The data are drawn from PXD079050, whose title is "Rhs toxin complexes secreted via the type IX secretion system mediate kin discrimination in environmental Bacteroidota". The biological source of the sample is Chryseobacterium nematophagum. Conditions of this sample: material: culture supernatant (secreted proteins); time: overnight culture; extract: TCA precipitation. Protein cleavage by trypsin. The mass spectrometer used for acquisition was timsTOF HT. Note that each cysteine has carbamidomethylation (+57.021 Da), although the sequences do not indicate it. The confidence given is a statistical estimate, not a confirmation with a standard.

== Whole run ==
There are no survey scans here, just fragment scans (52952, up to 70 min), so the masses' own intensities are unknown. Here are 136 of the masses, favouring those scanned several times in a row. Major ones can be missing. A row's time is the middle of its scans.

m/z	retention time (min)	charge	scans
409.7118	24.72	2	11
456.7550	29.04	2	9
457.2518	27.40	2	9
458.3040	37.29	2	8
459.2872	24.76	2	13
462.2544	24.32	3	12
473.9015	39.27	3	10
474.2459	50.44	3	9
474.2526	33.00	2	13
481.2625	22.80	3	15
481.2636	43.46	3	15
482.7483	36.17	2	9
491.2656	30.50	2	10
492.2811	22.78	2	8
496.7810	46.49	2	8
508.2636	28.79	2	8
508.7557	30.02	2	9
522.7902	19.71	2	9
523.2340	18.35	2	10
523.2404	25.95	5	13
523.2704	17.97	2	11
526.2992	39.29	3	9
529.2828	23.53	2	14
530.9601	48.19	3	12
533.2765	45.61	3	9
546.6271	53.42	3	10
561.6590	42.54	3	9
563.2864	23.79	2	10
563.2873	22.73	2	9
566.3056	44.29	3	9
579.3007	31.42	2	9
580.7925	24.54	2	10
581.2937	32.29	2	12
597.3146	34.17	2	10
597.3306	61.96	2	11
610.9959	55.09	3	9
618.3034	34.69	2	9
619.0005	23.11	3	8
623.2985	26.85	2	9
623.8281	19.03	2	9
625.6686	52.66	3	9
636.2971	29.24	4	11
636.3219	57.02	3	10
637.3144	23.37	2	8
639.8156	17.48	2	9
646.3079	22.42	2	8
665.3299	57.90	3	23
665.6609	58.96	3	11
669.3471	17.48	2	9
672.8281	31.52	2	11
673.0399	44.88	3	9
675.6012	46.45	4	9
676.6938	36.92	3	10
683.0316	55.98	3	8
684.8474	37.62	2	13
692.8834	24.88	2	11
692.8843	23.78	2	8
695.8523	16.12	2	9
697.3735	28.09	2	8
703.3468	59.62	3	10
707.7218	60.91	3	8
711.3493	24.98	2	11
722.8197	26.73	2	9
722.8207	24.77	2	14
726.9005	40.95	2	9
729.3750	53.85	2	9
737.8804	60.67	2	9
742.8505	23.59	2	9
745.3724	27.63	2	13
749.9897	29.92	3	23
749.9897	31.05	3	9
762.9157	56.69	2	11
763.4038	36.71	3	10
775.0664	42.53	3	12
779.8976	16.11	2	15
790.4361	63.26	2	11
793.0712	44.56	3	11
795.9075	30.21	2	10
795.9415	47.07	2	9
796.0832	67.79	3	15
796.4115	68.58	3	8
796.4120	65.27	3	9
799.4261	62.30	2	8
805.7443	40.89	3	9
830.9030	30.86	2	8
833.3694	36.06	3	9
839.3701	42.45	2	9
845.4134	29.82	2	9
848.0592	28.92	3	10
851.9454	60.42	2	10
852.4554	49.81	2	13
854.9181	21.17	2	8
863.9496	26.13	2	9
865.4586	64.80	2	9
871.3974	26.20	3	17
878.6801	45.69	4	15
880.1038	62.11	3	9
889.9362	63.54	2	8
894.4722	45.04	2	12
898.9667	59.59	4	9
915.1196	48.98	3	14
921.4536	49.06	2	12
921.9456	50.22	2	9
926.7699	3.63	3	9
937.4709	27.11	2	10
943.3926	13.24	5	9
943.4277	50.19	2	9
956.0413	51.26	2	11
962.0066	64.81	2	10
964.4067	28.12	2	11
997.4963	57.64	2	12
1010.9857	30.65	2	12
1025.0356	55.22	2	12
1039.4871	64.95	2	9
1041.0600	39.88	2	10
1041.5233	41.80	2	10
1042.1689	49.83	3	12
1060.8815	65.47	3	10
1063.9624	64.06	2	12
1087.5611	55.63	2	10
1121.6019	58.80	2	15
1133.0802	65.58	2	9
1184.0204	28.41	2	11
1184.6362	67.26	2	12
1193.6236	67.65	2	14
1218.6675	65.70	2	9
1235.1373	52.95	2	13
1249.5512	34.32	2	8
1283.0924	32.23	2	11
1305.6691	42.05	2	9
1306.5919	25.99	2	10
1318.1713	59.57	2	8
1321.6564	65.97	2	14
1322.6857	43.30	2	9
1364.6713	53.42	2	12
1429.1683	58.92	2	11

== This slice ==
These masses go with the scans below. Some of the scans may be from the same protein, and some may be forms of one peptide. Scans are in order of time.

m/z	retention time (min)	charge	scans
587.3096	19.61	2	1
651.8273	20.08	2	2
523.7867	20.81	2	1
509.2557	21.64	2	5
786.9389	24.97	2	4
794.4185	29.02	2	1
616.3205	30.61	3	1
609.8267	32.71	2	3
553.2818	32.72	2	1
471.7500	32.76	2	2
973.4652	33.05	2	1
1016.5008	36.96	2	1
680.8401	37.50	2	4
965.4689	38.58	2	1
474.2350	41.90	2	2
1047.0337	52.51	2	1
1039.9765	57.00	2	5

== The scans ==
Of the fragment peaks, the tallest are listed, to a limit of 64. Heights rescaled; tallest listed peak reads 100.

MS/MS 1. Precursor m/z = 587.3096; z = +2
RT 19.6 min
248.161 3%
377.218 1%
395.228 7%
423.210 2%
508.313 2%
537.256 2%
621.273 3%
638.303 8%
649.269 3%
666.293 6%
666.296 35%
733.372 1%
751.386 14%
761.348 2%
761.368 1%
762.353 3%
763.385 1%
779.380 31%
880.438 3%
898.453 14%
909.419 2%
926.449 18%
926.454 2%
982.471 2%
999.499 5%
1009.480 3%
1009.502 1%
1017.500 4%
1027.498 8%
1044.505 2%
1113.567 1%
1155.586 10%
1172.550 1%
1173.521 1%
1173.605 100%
Candidate peptides:
- RHENEIFTK (99%)
From: DUF3276 family protein (D1631_17570, A0A3M7TJG7)
Fragment ions: 248.161 -> y2; 377.218 -> y3-H2O; 395.228 -> y3; 423.210 -> b3; 508.313 -> y4; 537.256 -> b4; 638.303 -> a5; 649.269 -> b5-NH3; 666.296 -> b5; 751.386 -> a6; 761.368 -> b6-H2O; 762.353 -> b6-NH3; 779.380 -> b6; 880.438 -> y7; 898.453 -> a7; 909.419 -> b7-NH3; 926.449 -> b7; 999.499 -> y8-H2O; 1009.480 -> b8-H2O; 1017.500 -> y8; 1027.498 -> b8; 1173.605 -> precursor

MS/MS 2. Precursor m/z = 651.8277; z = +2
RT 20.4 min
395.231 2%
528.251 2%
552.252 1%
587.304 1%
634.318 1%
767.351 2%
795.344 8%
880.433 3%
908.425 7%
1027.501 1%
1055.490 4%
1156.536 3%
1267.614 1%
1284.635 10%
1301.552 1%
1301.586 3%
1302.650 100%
Relative to scan 1, the neutral mass is about 129.04 Da heavier. Shared peaks include scan 1's y3 and y7. Shifted by that mass: that scan's b3 to 552.252 (b4 here), b5 to 795.344 (b6 here), b6 to 908.425 (b7 here), b7 to 1055.490 (b8 here), b8 to 1156.536 (b9 here).
Candidate peptides:
- ERHENEIFTK (99%)
From: DUF3276 family protein (D1631_17570, A0A3M7TJG7)
Fragment ions: 395.231 -> y3; 528.251 -> b8++; 552.252 -> b4; 587.304 -> y9++; 795.344 -> b6; 880.433 -> y7; 908.425 -> b7; 1027.501 -> a8; 1055.490 -> b8; 1156.536 -> b9; 1302.650 -> precursor

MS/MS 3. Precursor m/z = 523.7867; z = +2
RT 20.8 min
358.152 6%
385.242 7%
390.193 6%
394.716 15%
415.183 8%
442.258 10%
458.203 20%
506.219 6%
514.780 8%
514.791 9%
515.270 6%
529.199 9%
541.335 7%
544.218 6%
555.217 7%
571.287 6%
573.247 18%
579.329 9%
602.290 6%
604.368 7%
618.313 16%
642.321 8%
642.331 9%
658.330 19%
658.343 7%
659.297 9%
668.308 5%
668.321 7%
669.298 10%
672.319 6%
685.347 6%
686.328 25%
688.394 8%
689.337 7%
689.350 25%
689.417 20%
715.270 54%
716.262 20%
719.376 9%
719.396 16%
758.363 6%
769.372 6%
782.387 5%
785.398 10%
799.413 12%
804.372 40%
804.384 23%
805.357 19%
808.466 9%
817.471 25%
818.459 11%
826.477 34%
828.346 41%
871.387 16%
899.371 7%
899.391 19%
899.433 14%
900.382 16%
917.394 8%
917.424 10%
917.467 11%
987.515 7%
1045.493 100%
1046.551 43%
Candidate peptides:
- YGHTNIITK (99%)
From: VOC family protein (D1632_09820, A0A3M7LBX4)
Fragment ions: 358.152 -> b3; 442.258 -> y8++; 514.780 -> precursor-H2O++; 515.270 -> precursor-NH3++; 573.247 -> b5; 658.330 -> a6; 668.321 -> b6-H2O; 669.298 -> b6-NH3; 686.328 -> b6; 689.417 -> y6; 782.387 -> b7-NH3; 799.413 -> b7; 808.466 -> y7-H2O; 826.477 -> y7

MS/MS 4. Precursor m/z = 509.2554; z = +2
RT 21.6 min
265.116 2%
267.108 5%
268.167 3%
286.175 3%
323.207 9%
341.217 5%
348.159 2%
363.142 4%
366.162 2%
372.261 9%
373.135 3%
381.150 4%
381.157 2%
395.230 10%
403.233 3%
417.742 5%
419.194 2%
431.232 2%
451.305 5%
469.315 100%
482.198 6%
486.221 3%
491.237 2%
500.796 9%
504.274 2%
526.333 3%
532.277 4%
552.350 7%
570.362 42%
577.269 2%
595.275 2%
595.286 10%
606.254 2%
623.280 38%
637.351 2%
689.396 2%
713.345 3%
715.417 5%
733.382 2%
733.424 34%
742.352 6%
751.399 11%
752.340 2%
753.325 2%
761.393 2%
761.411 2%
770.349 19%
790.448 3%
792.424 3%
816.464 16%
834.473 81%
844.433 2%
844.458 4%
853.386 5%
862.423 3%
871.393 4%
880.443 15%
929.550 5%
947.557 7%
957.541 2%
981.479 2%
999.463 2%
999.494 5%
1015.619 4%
Against scan 1, this peptide measures about 156.11 Da lighter. Recurring here: scan 1's y3 and y7. Moved by the same mass: that scan's b3 to 267.108 (b2 here), b4 to 381.150 (b3 here), b6 to 623.280 (b5 here), b7 to 770.349 (b6 here), b8 to 871.393 (b7 here).
Candidate peptides:
- HENEIFTK (99%)
From: DUF3276 family protein (D1631_17570, A0A3M7TJG7)
Fragment ions: 267.108 -> b2; 363.142 -> b3-H2O; 373.135 -> int. ENE; 381.150 -> b3; 395.230 -> y3; 486.221 -> int. ENEI; 595.286 -> a5; 606.254 -> b5-NH3; 623.280 -> b5; 637.351 -> y5; 733.382 -> y6-H2O; 742.352 -> a6; 751.399 -> y6; 752.340 -> b6-H2O; 753.325 -> b6-NH3; 770.349 -> b6; 853.386 -> b7-H2O; 862.423 -> y7-H2O; 871.393 -> b7; 880.443 -> y7

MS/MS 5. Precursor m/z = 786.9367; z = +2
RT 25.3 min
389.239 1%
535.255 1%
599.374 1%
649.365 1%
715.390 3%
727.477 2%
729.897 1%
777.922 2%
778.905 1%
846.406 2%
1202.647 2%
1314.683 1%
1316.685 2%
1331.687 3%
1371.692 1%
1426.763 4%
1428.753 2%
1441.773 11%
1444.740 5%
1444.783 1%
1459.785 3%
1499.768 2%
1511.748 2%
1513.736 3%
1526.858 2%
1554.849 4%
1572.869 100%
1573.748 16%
Candidate peptides: no reliable match

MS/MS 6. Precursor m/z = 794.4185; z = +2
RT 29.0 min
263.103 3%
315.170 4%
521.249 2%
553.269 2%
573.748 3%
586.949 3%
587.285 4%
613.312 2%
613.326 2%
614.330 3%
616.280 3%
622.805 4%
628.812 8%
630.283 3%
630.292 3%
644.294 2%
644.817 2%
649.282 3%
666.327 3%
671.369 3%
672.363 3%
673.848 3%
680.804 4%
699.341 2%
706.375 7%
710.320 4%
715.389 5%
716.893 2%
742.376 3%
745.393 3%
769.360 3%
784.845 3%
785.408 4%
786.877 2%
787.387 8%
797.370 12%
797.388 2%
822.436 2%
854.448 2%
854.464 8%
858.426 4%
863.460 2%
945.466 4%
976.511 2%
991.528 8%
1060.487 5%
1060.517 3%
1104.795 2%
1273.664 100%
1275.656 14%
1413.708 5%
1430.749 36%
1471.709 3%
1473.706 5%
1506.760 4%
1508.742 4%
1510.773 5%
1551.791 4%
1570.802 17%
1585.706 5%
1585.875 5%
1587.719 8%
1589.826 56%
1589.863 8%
Candidate peptides:
- GTGVPNAHLQGMHLR (90%)
From: VOC family protein (D1632_09820, A0A3M7LBX4)
Fragment ions: 315.170 -> b4; 613.326 -> y5; 785.408 -> precursor-H2O++; 854.464 -> y7; 991.528 -> y8; 1273.664 -> y11; 1413.708 -> b14

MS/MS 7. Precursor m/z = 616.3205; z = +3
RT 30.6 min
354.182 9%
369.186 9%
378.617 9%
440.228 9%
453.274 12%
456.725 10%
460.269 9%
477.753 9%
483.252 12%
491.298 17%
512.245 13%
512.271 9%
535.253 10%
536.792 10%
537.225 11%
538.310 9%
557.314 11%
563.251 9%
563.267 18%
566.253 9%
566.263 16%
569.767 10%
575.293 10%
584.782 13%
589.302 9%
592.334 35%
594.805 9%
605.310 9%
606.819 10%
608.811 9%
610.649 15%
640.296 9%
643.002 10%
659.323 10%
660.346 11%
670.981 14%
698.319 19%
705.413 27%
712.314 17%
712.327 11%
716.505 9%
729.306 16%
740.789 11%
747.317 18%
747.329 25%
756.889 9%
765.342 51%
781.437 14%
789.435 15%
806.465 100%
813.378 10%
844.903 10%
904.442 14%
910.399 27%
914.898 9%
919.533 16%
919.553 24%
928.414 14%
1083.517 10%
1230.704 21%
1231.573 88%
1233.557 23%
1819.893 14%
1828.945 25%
Candidate peptides:
- ETKAGDYYLTITESKK (90%)
From: DUF3276 family protein (D1631_17570, A0A3M7TJG7)
Fragment ions: 460.269 -> y8++; 512.245 -> b9-H2O++; 563.251 -> b10-NH3++; 575.293 -> y5-NH3; 592.334 -> y5; 610.649 -> precursor-NH3+++; 705.413 -> y6; 747.329 -> b7-H2O; 765.342 -> b7; 789.435 -> y7-NH3; 806.465 -> y7; 910.399 -> b8-H2O; 919.553 -> y8; 928.414 -> b8

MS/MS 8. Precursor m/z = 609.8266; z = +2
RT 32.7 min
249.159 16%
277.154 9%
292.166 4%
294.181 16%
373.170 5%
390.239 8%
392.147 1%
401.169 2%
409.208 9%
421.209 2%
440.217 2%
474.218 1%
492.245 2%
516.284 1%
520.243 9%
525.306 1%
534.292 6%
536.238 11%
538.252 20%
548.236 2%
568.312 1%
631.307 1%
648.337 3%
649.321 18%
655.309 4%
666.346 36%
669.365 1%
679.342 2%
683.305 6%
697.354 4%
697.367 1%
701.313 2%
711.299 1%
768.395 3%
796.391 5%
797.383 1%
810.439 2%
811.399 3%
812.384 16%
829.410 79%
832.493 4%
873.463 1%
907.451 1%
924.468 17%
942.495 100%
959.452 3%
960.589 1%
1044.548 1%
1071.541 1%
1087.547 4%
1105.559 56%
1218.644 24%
Candidate peptides:
- IYLYKEDFK (99%)
From: DUF3276 family protein (D1631_17570, A0A3M7TJG7)
Fragment ions: 249.159 -> a2; 277.154 -> b2; 292.166 -> int. YK; 294.181 -> y2; 373.170 -> int. KED; 390.239 -> b3; 392.147 -> int. EDF; 409.208 -> y3; 421.209 -> int. YKE; 440.217 -> int. YLY; 520.243 -> y4-H2O; 534.292 -> int. LYKE; 536.238 -> int. YKED; 538.252 -> y4; 568.312 -> int. YLYK; 648.337 -> y5-H2O; 649.321 -> y5-NH3; 666.346 -> y5; 810.439 -> b6; 811.399 -> y6-H2O; 812.384 -> y6-NH3; 829.410 -> y6; 907.451 -> b7-H2O; 942.495 -> y7; 1087.547 -> y8-H2O; 1105.559 -> y8; 1218.644 -> precursor

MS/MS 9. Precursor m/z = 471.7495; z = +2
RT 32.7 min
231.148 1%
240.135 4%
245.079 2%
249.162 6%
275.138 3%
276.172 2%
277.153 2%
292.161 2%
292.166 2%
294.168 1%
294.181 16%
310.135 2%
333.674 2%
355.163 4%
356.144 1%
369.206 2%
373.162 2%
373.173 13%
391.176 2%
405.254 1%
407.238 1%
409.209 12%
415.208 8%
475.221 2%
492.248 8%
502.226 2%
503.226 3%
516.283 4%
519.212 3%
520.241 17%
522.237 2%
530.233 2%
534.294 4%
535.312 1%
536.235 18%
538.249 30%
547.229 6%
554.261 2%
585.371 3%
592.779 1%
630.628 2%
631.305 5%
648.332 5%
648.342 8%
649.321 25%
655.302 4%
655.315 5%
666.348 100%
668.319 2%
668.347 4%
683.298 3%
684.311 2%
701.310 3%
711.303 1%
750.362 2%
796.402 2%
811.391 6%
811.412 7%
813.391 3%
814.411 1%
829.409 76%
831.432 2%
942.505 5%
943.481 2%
Against scan 8, this peptide measures about 276.15 Da lighter. Recurring here: scan 8's b2, y2, y3, y4, y5 and y6. Moved by the same mass: that scan's b6 to 534.294 (b4 here).
Candidate peptides:
- LYKEDFK (99%)
From: DUF3276 family protein (D1631_17570, A0A3M7TJG7)
Fragment ions: 245.079 -> int. ED; 249.162 -> a2; 276.172 -> y2-H2O; 277.153 -> b2; 292.166 -> int. YK; 294.181 -> y2; 333.674 -> y5++; 355.163 -> int. KED-H2O; 373.173 -> int. KED; 405.254 -> b3; 409.209 -> y3; 415.208 -> y6++; 516.283 -> b4-H2O; 520.241 -> y4-H2O; 534.294 -> b4; 536.235 -> int. YKED; 538.249 -> y4; 631.305 -> b5-H2O; 648.332 -> y5-H2O; 649.321 -> b5; 666.348 -> y5; 811.391 -> y6-H2O; 829.409 -> y6

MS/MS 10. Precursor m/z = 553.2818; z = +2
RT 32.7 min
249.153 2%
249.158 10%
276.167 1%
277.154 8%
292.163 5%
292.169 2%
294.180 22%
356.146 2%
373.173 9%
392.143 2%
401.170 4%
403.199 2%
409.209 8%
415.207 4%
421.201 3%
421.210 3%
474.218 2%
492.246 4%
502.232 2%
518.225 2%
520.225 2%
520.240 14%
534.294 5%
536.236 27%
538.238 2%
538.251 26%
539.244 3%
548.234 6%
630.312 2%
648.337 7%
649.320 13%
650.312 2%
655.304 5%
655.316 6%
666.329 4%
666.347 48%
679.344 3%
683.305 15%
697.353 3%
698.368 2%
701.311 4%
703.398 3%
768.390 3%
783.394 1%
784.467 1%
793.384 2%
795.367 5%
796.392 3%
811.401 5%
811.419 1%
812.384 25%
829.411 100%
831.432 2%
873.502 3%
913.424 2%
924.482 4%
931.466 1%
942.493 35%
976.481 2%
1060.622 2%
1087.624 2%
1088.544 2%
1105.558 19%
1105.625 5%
Against scan 8, this peptide measures about 113.09 Da lighter. Shared peaks include scan 8's y2, y3, y4, y5, y6 and y7. Shifted by that mass: that scan's b3 to 277.154 (b2 here), b6 to 697.353 (b5 here).
Candidate peptides:
- YLYKEDFK (99%)
From: DUF3276 family protein (D1631_17570, A0A3M7TJG7)
Fragment ions: 249.158 -> a2; 277.154 -> b2; 292.163 -> int. YK; 294.180 -> y2; 373.173 -> int. KED; 392.143 -> int. EDF; 403.199 -> int. YKE-H2O; 409.209 -> y3; 415.207 -> y6++; 421.210 -> int. YKE; 520.240 -> y4-H2O; 534.294 -> int. LYKE; 536.236 -> int. YKED; 538.251 -> y4; 648.337 -> y5-H2O; 649.320 -> y5-NH3; 666.347 -> y5; 679.344 -> b5-H2O; 697.353 -> b5; 811.401 -> y6-H2O; 812.384 -> b6; 829.411 -> y6; 924.482 -> y7-H2O; 942.493 -> y7; 1105.558 -> precursor

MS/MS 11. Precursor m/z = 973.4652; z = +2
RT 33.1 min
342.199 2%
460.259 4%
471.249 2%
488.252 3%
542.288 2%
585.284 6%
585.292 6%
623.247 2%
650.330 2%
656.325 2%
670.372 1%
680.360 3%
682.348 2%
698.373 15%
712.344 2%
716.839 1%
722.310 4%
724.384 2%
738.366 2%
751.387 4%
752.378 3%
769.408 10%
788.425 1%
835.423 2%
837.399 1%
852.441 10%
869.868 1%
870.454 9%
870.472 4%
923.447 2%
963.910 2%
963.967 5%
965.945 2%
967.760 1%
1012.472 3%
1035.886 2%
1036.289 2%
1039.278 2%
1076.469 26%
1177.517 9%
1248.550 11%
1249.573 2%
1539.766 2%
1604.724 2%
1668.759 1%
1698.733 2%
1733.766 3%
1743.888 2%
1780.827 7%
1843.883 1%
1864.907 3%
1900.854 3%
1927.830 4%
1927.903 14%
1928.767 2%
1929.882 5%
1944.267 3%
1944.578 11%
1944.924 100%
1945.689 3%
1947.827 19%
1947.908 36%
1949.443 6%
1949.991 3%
Candidate peptides:
- IVEENIATPEQVDDAM(+15.99)R (99%)
From: 3-hydroxybutyryl-CoA dehydrogenase (D1631_00785, A0A3M7TBA6)
Fragment ions: 342.199 -> b3; 471.249 -> b4; 585.284 -> b5; 623.247 -> y5; 680.360 -> b6-H2O; 698.373 -> b6; 722.310 -> y6; 751.387 -> b7-H2O; 752.378 -> b7-NH3; 769.408 -> b7; 852.441 -> b8-H2O; 870.454 -> b8; 1012.472 -> y9-CH4SO; 1076.469 -> y9; 1177.517 -> y10; 1248.550 -> y11; 1604.724 -> y14; 1733.766 -> y15

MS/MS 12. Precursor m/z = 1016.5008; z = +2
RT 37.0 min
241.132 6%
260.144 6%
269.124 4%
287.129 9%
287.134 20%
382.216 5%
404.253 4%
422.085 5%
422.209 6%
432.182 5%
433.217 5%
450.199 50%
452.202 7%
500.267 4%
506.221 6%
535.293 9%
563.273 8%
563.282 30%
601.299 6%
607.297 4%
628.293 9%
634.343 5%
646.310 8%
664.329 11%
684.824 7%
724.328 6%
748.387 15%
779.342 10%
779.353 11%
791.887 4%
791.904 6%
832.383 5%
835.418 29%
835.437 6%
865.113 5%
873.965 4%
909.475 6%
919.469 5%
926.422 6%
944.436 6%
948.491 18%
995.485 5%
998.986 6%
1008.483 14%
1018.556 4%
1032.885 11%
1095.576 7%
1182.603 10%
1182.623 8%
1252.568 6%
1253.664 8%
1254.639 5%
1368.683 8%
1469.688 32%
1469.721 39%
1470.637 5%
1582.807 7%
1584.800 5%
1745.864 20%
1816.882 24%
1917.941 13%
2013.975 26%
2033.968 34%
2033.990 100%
Candidate peptides:
- NTAYITDASFISNTEKEK (99%)
From: MBL fold metallo-hydrolase (D1632_14080, A0A3M7L9L4)
Fragment ions: 269.124 -> b3-H2O; 287.134 -> b3; 404.253 -> y3; 432.182 -> b4-H2O; 450.199 -> b4; 563.282 -> b5; 634.343 -> y5; 646.310 -> b6-H2O; 664.329 -> b6; 684.824 -> y12++; 748.387 -> y6; 779.353 -> b7; 791.904 -> y14++; 832.383 -> b8-H2O; 835.418 -> y7; 948.491 -> y8; 1095.576 -> y9; 1182.603 -> y10; 1368.683 -> y12; 1469.721 -> y13; 1582.807 -> y14; 1745.864 -> y15; 1816.882 -> y16; 1917.941 -> y17

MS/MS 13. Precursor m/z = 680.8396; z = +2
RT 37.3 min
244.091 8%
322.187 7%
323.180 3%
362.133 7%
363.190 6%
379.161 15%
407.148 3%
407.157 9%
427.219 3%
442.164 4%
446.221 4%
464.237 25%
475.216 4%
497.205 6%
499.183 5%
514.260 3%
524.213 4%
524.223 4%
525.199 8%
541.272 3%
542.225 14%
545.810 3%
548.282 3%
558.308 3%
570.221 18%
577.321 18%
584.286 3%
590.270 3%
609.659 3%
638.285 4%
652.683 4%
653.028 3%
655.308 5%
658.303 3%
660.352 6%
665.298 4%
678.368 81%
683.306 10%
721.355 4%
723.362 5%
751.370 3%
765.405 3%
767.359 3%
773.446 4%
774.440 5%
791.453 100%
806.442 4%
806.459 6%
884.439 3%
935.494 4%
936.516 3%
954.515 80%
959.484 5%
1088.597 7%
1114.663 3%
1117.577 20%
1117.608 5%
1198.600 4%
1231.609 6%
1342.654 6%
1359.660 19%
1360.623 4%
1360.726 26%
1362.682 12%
Candidate peptides:
- AGDYYLTITESK (99%)
From: DUF3276 family protein (D1631_17570, A0A3M7TJG7)
Fragment ions: 244.091 -> b3; 363.190 -> y3; 379.161 -> a4; 407.157 -> b4; 442.164 -> int. DYY; 446.221 -> y4-H2O; 464.237 -> y4; 499.183 -> int. GDYY; 542.225 -> a5; 570.221 -> b5; 577.321 -> y5; 655.308 -> a6; 660.352 -> y6-H2O; 665.298 -> b6-H2O; 678.368 -> y6; 683.306 -> b6; 773.446 -> y7-H2O; 791.453 -> y7; 954.515 -> y8; 1117.577 -> y9

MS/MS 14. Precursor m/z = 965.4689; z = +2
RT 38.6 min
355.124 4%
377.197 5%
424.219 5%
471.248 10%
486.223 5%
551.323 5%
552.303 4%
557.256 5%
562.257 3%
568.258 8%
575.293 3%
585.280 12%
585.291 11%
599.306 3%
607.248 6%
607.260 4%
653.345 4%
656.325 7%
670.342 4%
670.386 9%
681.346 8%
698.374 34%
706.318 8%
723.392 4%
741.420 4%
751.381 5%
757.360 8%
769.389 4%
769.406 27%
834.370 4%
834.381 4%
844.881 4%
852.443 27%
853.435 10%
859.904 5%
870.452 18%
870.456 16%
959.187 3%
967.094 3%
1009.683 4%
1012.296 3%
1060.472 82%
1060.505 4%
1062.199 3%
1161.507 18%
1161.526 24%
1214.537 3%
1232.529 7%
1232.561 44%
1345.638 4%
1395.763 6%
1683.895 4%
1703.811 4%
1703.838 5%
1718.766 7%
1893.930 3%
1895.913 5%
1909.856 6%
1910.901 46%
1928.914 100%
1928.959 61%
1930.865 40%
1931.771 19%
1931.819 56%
Compared with scan 11, the neutral mass is about 15.99 Da lighter. The peaks in common include that scan's b4, b5, b6, b7 and b8. Moved by the same mass: scan 11's y5 to 607.248, y6 to 706.318, y9 to 1060.472, y10 to 1161.526, y11 to 1232.561.
Candidate peptides:
- IVEENIATPEQVDDAMR (99%)
From: 3-hydroxybutyryl-CoA dehydrogenase (D1631_00785, A0A3M7TBA6)
Fragment ions: 377.197 -> y3; 471.248 -> b4; 486.223 -> int. EENI; 568.258 -> b5-NH3; 585.291 -> b5; 607.248 -> y5; 681.346 -> b6-NH3; 698.374 -> b6; 706.318 -> y6; 741.420 -> a7; 769.406 -> b7; 834.381 -> y7; 852.443 -> b8-H2O; 853.435 -> b8-NH3; 870.456 -> b8; 1060.472 -> y9; 1161.526 -> y10; 1214.537 -> y11-H2O; 1232.561 -> y11; 1345.638 -> y12

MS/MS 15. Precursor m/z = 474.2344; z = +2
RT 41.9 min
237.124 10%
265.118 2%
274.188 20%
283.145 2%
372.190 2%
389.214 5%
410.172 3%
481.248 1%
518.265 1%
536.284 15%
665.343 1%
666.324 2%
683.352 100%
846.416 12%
Candidate peptides:
- TYFFDVR (99%)
From: DUF3276 family protein (D1631_17570, A0A3M7TJG7)
Fragment ions: 237.124 -> a2; 265.118 -> b2; 274.188 -> y2; 372.190 -> y3-NH3; 389.214 -> y3; 410.172 -> int. FFD; 536.284 -> y4; 665.343 -> y5-H2O; 666.324 -> y5-NH3; 683.352 -> y5; 846.416 -> y6

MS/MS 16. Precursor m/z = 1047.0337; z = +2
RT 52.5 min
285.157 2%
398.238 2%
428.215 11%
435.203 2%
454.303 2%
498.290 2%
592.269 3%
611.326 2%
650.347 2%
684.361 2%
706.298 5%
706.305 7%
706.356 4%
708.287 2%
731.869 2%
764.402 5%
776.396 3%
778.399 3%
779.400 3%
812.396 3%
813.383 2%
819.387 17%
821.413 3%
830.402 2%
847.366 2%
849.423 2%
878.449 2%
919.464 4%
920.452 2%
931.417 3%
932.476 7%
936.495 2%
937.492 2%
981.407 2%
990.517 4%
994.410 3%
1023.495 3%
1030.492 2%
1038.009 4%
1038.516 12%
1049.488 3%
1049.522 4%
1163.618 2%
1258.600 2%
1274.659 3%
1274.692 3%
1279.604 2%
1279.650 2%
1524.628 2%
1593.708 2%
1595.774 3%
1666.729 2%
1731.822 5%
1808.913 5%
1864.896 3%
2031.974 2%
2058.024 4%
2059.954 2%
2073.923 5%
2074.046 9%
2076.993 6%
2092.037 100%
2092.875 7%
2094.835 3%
Candidate peptides:
- NGLLGSSNSAFIILNEDNSK (90%)
From: T9SS C-terminal target domain-containing protein (D1632_01190, A0A3M7LDK6)
Fragment ions: 285.157 -> b3; 398.238 -> b4; 454.303 -> int. IILN; 592.269 -> y5; 611.326 -> b7-H2O; 706.298 -> y6; 776.396 -> y14++; 812.396 -> b9-H2O; 813.383 -> b9-NH3; 819.387 -> y7; 830.402 -> b9; 932.476 -> y8; 1030.492 -> b11-H2O; 1038.009 -> precursor-H2O++; 1038.516 -> precursor-NH3++; 1274.659 -> b13; 1808.913 -> y17

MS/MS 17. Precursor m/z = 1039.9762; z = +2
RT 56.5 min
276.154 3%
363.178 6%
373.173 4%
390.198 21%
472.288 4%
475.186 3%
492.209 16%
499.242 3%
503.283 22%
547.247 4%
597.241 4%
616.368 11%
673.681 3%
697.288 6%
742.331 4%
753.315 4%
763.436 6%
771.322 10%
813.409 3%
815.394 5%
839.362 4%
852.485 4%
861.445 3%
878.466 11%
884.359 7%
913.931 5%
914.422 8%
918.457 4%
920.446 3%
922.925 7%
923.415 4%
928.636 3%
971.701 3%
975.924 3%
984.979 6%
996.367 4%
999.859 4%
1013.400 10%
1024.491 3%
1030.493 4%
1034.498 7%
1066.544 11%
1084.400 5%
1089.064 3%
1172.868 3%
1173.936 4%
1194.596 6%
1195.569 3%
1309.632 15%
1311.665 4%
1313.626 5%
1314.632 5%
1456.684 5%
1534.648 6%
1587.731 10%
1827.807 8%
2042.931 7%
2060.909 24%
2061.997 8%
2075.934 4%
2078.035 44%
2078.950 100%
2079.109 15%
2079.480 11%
Candidate peptides:
- SFQEMFNESTDFIINEK (99%)
From: DUF3276 family protein (D1631_17570, A0A3M7TJG7)
Fragment ions: 276.154 -> y2; 373.173 -> y3-NH3; 390.198 -> y3; 475.186 -> b4-NH3; 492.209 -> b4; 503.283 -> y4; 616.368 -> y5; 763.436 -> y6; 861.445 -> y7-NH3; 878.466 -> y7; 884.359 -> b7; 913.931 -> y15-H2O++; 914.422 -> y15-NH3++; 922.925 -> y15++; 996.367 -> b8-NH3; 1013.400 -> b8; 1066.544 -> y9; 1195.569 -> y10; 1309.632 -> y11; 1456.684 -> y12; 1587.731 -> y13; 1827.807 -> y15-NH3; 2078.950 -> precursor

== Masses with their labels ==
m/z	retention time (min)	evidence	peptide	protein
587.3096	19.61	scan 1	RHENEIFTK	DUF3276 family protein (A0A3M7TJG7)
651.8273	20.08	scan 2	ERHENEIFTK	DUF3276 family protein (A0A3M7TJG7)
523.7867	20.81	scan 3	YGHTNIITK	VOC family protein (A0A3M7LBX4)
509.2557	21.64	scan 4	HENEIFTK	DUF3276 family protein (A0A3M7TJG7)
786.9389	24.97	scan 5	not assigned	-
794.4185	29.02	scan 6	GTGVPNAHLQGMHLR	VOC family protein (A0A3M7LBX4)
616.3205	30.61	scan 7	ETKAGDYYLTITESKK	DUF3276 family protein (A0A3M7TJG7)
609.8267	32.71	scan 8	IYLYKEDFK	DUF3276 family protein (A0A3M7TJG7)
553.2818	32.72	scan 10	YLYKEDFK	DUF3276 family protein (A0A3M7TJG7)
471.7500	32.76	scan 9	LYKEDFK	DUF3276 family protein (A0A3M7TJG7)
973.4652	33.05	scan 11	IVEENIATPEQVDDAM(+15.99)R	3-hydroxybutyryl-CoA dehydrogenase (A0A3M7TBA6)
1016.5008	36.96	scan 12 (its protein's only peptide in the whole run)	NTAYITDASFISNTEKEK	MBL fold metallo-hydrolase (A0A3M7L9L4) (rests on one peptide)
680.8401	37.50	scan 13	AGDYYLTITESK	DUF3276 family protein (A0A3M7TJG7)
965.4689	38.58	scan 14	IVEENIATPEQVDDAMR	3-hydroxybutyryl-CoA dehydrogenase (A0A3M7TBA6)
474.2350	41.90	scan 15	TYFFDVR	DUF3276 family protein (A0A3M7TJG7)
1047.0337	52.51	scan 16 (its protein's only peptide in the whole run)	NGLLGSSNSAFIILNEDNSK	T9SS C-terminal target domain-containing protein (A0A3M7LDK6) (rests on one peptide)
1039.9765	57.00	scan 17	SFQEMFNESTDFIINEK	DUF3276 family protein (A0A3M7TJG7)

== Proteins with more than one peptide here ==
- Scans 1, 2, 4, 7, 8, 9, 10, 13, 15 and 17: 10 peptides of DUF3276 family protein (D1631_17570, A0A3M7TJG7). These scans cover residues 6-15, 23-45 and 60-85 of its 111 residues.
- Scans 3 and 6: 2 peptides of VOC family protein (D1632_09820, A0A3M7LBX4). These scans cover residues 5-13 and 45-59 of its 149 residues.